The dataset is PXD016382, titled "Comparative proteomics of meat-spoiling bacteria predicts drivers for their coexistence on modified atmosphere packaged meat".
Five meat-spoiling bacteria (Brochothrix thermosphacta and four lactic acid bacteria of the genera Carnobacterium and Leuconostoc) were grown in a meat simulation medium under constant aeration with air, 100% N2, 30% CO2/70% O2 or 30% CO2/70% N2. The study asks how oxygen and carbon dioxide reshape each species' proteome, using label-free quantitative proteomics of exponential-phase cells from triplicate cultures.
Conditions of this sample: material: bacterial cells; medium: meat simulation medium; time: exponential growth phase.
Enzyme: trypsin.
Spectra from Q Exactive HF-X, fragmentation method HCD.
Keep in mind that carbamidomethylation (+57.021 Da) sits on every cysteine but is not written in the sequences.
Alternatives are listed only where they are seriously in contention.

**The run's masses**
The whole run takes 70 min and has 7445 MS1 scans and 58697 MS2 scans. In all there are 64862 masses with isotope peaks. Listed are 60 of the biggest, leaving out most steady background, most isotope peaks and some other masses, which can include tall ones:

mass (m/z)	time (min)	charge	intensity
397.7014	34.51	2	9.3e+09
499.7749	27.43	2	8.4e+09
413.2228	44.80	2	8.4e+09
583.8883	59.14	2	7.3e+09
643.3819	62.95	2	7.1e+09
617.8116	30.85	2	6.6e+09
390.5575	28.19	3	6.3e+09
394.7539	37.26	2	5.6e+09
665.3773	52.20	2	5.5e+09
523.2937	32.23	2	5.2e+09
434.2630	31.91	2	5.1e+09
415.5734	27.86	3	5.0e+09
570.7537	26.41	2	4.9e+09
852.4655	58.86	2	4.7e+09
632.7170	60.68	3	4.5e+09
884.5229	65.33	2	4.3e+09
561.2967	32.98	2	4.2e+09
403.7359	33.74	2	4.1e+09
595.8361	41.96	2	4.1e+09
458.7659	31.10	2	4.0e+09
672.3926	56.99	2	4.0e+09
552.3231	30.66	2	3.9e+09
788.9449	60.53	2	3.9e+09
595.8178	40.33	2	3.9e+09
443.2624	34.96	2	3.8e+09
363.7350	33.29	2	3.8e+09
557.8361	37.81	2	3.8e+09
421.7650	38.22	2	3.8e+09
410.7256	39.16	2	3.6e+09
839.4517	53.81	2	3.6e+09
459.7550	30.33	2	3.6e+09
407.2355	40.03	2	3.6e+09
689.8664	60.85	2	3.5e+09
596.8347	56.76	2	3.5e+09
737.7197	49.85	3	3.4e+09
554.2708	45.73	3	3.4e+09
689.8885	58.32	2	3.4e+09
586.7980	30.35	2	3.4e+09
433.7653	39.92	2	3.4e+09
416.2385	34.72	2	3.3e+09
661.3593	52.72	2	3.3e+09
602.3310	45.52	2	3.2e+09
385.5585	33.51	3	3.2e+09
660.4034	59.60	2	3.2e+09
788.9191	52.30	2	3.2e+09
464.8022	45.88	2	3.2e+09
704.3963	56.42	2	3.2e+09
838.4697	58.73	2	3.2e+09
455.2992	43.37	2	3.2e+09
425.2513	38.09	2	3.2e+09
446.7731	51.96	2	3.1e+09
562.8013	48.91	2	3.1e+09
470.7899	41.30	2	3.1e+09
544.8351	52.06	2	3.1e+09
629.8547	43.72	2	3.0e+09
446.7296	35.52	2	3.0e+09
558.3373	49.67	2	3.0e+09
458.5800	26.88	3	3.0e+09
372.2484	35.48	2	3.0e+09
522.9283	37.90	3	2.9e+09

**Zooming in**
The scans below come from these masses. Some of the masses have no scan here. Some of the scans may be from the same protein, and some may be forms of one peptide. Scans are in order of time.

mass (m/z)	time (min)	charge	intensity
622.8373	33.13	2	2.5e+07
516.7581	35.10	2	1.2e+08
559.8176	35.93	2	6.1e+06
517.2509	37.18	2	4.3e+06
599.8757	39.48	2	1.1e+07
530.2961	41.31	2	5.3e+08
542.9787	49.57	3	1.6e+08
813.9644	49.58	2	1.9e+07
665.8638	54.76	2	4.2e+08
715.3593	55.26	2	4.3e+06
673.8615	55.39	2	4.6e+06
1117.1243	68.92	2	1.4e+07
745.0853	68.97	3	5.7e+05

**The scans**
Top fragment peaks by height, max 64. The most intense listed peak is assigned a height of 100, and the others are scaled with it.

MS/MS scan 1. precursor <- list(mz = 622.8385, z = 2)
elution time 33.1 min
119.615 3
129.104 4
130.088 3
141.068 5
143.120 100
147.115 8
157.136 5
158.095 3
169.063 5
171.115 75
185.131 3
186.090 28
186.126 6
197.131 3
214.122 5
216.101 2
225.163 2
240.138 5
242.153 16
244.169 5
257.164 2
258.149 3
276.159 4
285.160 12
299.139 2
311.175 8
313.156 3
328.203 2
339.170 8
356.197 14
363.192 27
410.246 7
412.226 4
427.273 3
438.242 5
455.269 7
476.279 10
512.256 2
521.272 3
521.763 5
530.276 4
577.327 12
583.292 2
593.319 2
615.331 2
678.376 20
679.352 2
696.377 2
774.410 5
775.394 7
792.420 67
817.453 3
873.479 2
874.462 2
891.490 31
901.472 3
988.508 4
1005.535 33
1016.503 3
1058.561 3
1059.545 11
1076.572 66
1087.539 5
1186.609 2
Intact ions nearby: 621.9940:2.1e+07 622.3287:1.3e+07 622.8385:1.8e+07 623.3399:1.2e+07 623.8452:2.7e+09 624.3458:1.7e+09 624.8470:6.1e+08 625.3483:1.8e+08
Fragment assignments:
242.153,b3
147.115,y1
521.763,y10-H2O^2+
157.136,a2
185.131,b2
258.149,y2-NH3
130.088,y1-NH3
817.453,y7
Ranking:
1. LAGGESLNEVQK 90%
Source protein: Histidine phosphatase family protein (CNY62_11350, A0A1D2LHN6)

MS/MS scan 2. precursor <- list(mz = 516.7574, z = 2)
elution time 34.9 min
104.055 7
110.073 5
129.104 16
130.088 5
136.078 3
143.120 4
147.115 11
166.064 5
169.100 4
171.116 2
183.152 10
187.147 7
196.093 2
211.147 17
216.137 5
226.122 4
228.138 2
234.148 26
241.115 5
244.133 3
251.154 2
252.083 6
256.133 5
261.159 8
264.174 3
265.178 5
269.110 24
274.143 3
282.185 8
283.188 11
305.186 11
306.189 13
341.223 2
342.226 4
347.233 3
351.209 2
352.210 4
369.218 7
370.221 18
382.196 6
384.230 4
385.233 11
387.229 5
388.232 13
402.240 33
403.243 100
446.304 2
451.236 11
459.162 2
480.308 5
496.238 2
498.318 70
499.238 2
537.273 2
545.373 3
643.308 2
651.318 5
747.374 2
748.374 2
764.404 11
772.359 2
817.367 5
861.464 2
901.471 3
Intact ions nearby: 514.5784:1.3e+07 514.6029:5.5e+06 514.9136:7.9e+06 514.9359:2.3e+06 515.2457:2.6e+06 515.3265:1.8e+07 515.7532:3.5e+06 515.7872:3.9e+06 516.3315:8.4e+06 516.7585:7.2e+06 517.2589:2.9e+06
Fragment assignments:
269.110,b2
129.104,y1-H2O
147.115,y1
764.404,y6
451.236,y7^2+
261.159,y2
104.055,Imm-M
382.196,b3
110.073,Imm-H
130.088,y1-NH3
651.318,y5
241.115,a2
901.471,y7
244.133,y2-NH3
537.273,y4
643.308,b5
747.374,y6-NH3
772.359,b6
496.238,b4
Ranking:
1. MHLNFENK 99%
Source protein: Enoyl-[acyl-carrier-protein] reductase [NADH] (fabI, A0A1D2KV25)

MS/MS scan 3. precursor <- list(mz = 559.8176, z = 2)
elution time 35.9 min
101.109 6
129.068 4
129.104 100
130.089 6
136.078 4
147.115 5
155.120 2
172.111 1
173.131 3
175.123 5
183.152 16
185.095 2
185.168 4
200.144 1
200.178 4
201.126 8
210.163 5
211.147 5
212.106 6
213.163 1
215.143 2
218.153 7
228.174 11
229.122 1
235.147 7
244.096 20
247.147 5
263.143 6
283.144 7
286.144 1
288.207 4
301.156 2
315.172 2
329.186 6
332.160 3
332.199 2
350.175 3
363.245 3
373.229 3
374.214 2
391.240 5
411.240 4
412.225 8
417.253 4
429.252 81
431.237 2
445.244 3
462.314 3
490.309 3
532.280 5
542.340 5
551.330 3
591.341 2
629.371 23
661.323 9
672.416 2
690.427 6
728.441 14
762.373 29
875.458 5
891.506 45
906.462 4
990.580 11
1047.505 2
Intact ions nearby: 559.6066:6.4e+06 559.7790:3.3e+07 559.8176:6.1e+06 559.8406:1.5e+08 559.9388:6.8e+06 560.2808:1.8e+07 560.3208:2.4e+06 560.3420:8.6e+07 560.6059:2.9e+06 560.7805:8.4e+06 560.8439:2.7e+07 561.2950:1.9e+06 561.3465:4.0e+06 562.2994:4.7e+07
Fragment assignments: no ion series assigned
Ranking: not identified

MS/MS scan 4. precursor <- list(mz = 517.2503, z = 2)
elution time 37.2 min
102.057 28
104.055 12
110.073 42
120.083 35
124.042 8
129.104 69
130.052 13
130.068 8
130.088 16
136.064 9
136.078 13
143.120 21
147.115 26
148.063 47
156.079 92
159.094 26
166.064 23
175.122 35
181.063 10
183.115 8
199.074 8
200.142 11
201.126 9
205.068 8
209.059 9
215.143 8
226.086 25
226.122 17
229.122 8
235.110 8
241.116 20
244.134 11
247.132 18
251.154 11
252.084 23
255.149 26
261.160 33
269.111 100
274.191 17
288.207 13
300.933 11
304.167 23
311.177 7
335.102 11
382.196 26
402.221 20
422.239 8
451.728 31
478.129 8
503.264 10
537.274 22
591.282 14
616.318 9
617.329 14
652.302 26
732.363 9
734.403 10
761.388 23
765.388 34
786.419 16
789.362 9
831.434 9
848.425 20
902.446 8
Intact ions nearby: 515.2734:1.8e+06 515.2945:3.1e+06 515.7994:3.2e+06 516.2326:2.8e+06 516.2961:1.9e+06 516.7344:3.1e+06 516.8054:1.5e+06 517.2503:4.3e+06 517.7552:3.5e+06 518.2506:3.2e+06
Against scan 2, the neutral mass is about 0.99 Da heavier. Shared peaks include that scan's b2, b3, y1, y2 and y4. Moved by the same mass, divided by the ion's charge: scan 2's y5 to 652.302, y6 to 765.388, y7 to 902.446, y7^2+ to 451.728.
Fragment assignments:
269.111,b2
129.104,y1-H2O
110.073,Imm-H
120.083,Imm-F
765.388,y6
261.160,y2
451.728,y7^2+
102.057,Imm-E
147.115,y1
382.196,b3
652.302,y5
537.274,y4
241.116,a2
130.088,y1-NH3
104.055,Imm-M
244.134,y2-NH3
902.446,y7
Ranking:
1. MHLN[Deamidated]FENK 99%
Source protein: Enoyl-[acyl-carrier-protein] reductase [NADH] (fabI, A0A1D2KV25)

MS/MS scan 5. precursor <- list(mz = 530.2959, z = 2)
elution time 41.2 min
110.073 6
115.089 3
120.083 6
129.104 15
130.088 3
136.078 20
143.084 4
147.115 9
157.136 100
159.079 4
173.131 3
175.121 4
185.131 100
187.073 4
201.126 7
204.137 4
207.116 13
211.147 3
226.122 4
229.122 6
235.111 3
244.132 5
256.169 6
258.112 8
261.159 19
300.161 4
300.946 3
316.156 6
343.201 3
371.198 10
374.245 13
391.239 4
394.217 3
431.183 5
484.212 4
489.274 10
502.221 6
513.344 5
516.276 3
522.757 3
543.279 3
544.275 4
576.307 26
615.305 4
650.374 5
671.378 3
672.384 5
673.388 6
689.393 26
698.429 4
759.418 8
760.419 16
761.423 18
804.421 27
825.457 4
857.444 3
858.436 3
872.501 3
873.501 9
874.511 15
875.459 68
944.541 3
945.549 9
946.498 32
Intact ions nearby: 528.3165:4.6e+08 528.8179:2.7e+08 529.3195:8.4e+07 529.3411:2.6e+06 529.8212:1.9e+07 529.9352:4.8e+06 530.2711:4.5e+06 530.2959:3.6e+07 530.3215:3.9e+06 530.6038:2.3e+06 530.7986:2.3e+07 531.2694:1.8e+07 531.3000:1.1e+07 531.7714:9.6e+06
Fragment assignments:
185.131,b2
157.136,a2
875.459,y8
946.498,y9
804.421,y7
576.307,y5
689.393,y6
261.159,y2
129.104,y1-H2O
374.245,y3
489.274,y4
371.198,b4
147.115,y1
258.112,AAD internal
201.126,LS internal
316.156,DLS internal
256.169,b3
229.122,DL internal
431.183,DLSD internal
244.132,y2-NH3
300.161,ADL internal
187.073,AD internal
159.079,AD-CO internal
143.084,AA internal
115.089,AA-CO internal
130.088,y1-NH3
671.378,y6-H2O
343.201,a4
173.131,LS-CO internal
857.444,y8-H2O
858.436,y8-NH3
Ranking:
1. LAADLSDLNK 99%
Source protein: Enoyl-[acyl-carrier-protein] reductase [NADH] (fabI, A0A1D2KV25)

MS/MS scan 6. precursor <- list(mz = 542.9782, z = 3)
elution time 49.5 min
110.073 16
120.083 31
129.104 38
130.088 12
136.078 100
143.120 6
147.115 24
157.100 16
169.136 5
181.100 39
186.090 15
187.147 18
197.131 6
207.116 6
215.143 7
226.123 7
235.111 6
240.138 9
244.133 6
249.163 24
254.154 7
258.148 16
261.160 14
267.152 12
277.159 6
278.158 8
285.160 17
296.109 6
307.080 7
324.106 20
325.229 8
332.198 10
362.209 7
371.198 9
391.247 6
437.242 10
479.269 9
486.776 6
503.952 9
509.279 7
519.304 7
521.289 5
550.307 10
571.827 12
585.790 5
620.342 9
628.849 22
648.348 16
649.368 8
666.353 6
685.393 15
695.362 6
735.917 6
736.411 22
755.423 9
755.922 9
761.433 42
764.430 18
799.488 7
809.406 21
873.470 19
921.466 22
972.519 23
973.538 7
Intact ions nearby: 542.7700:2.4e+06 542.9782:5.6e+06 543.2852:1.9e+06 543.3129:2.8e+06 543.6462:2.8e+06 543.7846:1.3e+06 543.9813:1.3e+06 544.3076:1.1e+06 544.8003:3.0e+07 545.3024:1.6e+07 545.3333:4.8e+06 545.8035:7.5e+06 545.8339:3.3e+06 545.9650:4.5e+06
Fragment assignments:
129.104,a2
120.083,Imm-F
147.115,y1
628.849,y12^2+
736.411,y7
873.470,y8
764.430,y15^2+
187.147,TL-CO internal
285.160,LNG internal
258.148,b3
157.100,b2
110.073,Imm-H
685.393,y13^2+
186.090,AN internal
261.160,y2
571.827,y11^2+
130.088,y1-NH3
550.307,y5
437.242,y8^2+
332.198,y3
755.922,y15-NH3^2+
240.138,y4^2+
479.269,y4
755.423,y15-H2O^2+
620.342,y12-NH3^2+
215.143,TL internal
486.776,y9^2+
735.917,y14^2+
244.133,y2-NH3
197.131,TL-H2O internal
Ranking:
1. VGTLNGIVHSVAFANK 99%
Source protein: Enoyl-[acyl-carrier-protein] reductase [NADH] (fabI, A0A1D2KV25)

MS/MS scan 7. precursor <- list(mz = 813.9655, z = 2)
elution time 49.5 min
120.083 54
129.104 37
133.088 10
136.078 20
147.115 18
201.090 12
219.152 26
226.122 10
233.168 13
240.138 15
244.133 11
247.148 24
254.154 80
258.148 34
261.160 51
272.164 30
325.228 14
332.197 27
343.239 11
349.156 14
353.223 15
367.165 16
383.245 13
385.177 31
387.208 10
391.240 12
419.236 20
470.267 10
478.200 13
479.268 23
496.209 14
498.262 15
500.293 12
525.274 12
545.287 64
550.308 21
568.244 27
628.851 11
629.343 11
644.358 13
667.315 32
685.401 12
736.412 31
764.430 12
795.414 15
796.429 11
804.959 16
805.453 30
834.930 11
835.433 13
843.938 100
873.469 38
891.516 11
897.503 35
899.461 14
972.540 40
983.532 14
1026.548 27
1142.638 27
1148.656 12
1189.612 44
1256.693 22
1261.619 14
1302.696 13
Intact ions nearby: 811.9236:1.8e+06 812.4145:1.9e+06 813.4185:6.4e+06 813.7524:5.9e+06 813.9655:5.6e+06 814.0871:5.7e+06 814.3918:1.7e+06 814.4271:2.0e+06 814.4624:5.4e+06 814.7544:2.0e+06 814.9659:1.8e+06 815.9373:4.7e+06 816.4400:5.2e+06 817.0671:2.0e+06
Same neutral mass as scan 6, in a different charge state and at about the same time. Recurring here: that scan's y2, y3, y4, y5, y7, y8, y12^2+ and y15^2+.
Fragment assignments:
254.154,GTL-H2O internal
120.083,Imm-F
261.160,y2
972.540,y9
873.469,y8
129.104,a2
258.148,b3
736.412,y7
805.453,precursor-NH3^2+
272.164,GTL internal
1142.638,y11
332.197,y3
479.268,y4
1256.693,y12
550.308,y5
147.115,y1
804.959,precursor-H2O^2+
240.138,b3-H2O
353.223,b4-H2O
525.274,b6-NH3
764.430,y15^2+
1148.656,b12
628.851,y12^2+
244.133,y2-NH3
891.516,b9
Ranking:
1. VGTLNGIVHSVAFANK 99%
Source protein: Enoyl-[acyl-carrier-protein] reductase [NADH] (fabI, A0A1D2KV25)

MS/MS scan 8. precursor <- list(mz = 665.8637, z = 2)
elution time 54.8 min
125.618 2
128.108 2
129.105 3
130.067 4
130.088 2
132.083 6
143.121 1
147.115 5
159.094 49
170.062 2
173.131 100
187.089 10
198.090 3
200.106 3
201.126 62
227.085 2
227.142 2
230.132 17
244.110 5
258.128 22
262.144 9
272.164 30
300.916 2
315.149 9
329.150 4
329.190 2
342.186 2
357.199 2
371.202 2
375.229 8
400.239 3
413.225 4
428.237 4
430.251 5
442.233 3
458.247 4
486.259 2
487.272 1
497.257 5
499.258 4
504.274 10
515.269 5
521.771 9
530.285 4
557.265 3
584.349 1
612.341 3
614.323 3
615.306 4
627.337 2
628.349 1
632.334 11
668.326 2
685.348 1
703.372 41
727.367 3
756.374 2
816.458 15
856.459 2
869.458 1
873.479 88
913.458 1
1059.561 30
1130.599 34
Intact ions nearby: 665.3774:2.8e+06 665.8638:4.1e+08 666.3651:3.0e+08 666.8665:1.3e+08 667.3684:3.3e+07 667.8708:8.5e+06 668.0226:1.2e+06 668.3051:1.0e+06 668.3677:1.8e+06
Fragment assignments:
173.131,a2
873.479,y8
201.126,b2
159.094,Imm-W
703.372,y6
1130.599,y10
272.164,b3
1059.561,y9
258.128,AW internal
230.132,AW-CO internal
816.458,y7
632.334,y5
504.274,y4
262.144,y2
315.149,AWG internal
521.771,y9-NH3^2+
375.229,y3
244.110,WG internal
497.257,b5-H2O
430.251,a4
147.115,y1
515.269,b5
615.306,y5-NH3
458.247,b4
329.150,AQE internal
530.285,y9^2+
428.237,y8-H2O^2+
200.106,AQ internal
129.105,y1-H2O
614.323,y5-H2O
442.233,IAQE internal
486.259,y4-H2O
130.088,y1-NH3
357.199,WGI internal
856.459,y8-NH3
628.349,b6
487.272,a5
Ranking:
1. SIAWGIAQELDK 99%
Source protein: Enoyl-[acyl-carrier-protein] reductase [NADH] (fabI, A0A1D2KV25)

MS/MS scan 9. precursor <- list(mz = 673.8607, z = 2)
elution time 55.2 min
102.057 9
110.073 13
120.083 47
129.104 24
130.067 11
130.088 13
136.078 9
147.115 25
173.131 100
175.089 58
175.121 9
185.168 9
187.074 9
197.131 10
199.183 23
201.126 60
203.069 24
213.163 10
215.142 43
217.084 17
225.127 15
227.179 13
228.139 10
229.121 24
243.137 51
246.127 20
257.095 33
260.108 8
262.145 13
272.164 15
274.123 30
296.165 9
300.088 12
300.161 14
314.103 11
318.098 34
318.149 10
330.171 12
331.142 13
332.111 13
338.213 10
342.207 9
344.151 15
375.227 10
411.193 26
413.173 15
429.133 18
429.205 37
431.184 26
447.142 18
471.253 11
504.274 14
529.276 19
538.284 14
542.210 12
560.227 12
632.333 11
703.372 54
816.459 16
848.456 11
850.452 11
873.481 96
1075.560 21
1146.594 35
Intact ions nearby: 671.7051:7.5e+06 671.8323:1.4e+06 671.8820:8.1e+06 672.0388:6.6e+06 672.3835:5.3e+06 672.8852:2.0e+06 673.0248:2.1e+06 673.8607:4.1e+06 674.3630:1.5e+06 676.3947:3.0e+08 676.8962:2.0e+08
Compared with scan 8, this peptide measures about 15.99 Da heavier. Shared peaks include scan 8's y1, y2, y3, y4, y5, y6, y7 and y8. Shifted by that mass, divided by the ion's charge: scan 8's y9 to 1075.560, y9^2+ to 538.284, y10 to 1146.594.
Fragment assignments:
173.131,a2
873.481,y8
201.126,b2
703.372,y6
1146.594,y10
147.115,y1
129.104,y1-H2O
1075.560,y9
529.276,y9-H2O^2+
816.459,y7
272.164,b3
504.274,y4
538.284,y9^2+
130.088,y1-NH3
262.145,y2
331.142,AW[Oxidation]G internal
632.333,y5
375.227,y3
102.057,Imm-E
Ranking:
1. SIAW[Oxidation]GIAQELDK 90%
Source protein: Enoyl-[acyl-carrier-protein] reductase [NADH] (fabI, A0A1D2KV25)

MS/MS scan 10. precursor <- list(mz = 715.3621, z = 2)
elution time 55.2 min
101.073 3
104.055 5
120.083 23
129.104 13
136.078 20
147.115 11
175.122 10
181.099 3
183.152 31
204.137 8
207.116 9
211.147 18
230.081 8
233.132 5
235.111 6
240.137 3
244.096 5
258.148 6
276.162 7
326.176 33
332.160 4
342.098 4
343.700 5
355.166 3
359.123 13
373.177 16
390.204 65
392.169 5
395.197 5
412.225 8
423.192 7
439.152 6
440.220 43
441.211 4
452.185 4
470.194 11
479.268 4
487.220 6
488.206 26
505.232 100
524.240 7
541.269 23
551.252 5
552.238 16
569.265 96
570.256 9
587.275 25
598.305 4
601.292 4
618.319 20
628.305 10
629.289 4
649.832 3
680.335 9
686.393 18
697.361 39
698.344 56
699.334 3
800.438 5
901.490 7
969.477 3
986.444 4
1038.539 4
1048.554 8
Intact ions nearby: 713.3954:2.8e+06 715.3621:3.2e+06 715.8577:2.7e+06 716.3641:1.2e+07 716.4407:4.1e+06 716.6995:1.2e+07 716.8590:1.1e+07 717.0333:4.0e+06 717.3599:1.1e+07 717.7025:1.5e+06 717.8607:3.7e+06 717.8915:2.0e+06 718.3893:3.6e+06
Fragment assignments:
120.083,Imm-F
136.078,Imm-Y
129.104,y1-H2O
147.115,y1
204.137,y2
104.055,Imm-M
392.169,b3
479.268,y4
1038.539,y9
101.073,Imm-Q
649.832,y11^2+
Ranking:
1. MPYAVEM[Oxidation]IFQGK 90%
Source protein: Histidine phosphatase family protein (CNY62_11350, A0A1D2LHN6)

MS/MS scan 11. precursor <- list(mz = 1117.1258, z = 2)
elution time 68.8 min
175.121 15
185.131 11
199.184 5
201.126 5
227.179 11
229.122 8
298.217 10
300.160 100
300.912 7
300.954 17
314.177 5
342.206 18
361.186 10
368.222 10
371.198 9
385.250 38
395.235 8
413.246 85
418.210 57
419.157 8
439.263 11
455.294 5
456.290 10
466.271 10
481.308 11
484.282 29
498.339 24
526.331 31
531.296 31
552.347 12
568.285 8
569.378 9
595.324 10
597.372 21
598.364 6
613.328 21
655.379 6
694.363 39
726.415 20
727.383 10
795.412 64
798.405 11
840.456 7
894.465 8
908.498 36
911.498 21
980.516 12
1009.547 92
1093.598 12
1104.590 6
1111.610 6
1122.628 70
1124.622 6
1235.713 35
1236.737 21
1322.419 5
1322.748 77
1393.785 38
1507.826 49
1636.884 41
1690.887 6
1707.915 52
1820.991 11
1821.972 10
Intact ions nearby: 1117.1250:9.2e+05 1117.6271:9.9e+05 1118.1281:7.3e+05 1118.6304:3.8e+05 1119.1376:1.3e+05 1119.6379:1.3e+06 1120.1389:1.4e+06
Fragment assignments:
300.160,b3
1009.547,y9
413.246,b4
1322.748,y12
1122.628,y10
795.412,y7
418.210,y4
1707.915,y16
1507.826,y14
1636.884,y15
694.363,y6
1393.785,y13
385.250,a4
908.498,y8
1235.713,y11
526.331,b5
531.296,y5
498.339,a5
597.372,b6
911.498,b9
726.415,b7
342.206,DLL internal
175.121,y1
1093.598,b11-H2O
980.516,b10-H2O
227.179,LL internal
1820.991,y17
185.131,b2
361.186,y3
298.217,LLA internal
569.378,a6
229.122,DL internal
395.235,b4-H2O
894.465,b9-NH3
840.456,b8
1690.887,y16-NH3
1111.610,b11
199.184,LL-CO internal
201.126,SL internal
314.177,LAE internal
Ranking:
1. LADLLAENASLLTLTYLGGER 99%
Source protein: Enoyl-[acyl-carrier-protein] reductase [NADH] (fabI, A0A1D2KV25)

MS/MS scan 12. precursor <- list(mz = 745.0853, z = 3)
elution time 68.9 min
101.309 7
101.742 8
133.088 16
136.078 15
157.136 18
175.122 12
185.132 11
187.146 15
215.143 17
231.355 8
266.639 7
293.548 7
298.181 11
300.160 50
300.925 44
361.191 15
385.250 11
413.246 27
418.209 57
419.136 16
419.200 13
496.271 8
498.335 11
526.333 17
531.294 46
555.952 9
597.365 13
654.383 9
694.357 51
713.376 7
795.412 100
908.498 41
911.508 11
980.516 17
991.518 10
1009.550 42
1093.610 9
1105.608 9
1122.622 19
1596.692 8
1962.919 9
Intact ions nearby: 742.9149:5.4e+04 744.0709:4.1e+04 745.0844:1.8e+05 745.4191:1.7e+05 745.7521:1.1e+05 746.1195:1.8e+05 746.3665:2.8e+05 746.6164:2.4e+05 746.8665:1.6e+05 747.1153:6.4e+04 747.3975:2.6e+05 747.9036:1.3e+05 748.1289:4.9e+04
The same neutral mass as scan 11, in a different charge state and at about the same time. The peaks in common include scan 11's y3, y4, y5, y6, y7, y8, y9 and y10.
Fragment assignments:
795.412,y7
418.209,y4
694.357,y6
300.160,b3
531.294,y5
1009.550,y9
908.498,y8
413.246,b4
1122.622,y10
157.136,a2
526.333,b5
980.516,b10-H2O
215.143,LT internal
136.078,Imm-Y
187.146,LT-CO internal
361.191,y3
597.365,b6
175.122,y1
185.132,b2
911.508,b9
498.335,a5
385.250,a4
1105.608,y10-NH3
1093.610,b11-H2O
496.271,y9-H2O^2+
Ranking:
1. LADLLAENASLLTLTYLGGER 99%
Source protein: Enoyl-[acyl-carrier-protein] reductase [NADH] (fabI, A0A1D2KV25)

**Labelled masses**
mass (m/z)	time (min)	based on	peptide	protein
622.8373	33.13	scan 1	LAGGESLNEVQK	Histidine phosphatase family protein (A0A1D2LHN6)
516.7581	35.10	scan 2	MHLNFENK	fabI
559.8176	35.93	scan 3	no label	-
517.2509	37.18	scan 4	MHLN[Deamidated]FENK	fabI
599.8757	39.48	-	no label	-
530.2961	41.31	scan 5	LAADLSDLNK	fabI
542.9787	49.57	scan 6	VGTLNGIVHSVAFANK	fabI
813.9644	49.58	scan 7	VGTLNGIVHSVAFANK	fabI
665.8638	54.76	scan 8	SIAWGIAQELDK	fabI
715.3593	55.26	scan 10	MPYAVEM[Oxidation]IFQGK	Histidine phosphatase family protein (A0A1D2LHN6)
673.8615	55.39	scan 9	SIAW[Oxidation]GIAQELDK	fabI
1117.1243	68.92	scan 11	LADLLAENASLLTLTYLGGER	fabI
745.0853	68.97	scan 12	LADLLAENASLLTLTYLGGER	fabI

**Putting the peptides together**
- Scans 1 and 10: 2 peptides of Histidine phosphatase family protein (CNY62_11350, A0A1D2LHN6). These scans cover residues 105-116 and 166-177 of its 188 residues.
- Scans 2, 4, 5, 6, 7, 8, 9, 11 and 12: 5 peptides of Enoyl-[acyl-carrier-protein] reductase [NADH] (fabI, A0A1D2KV25). These scans cover residues 1-8, 20-31, 52-61, 87-102 and 137-157 of its 262 residues.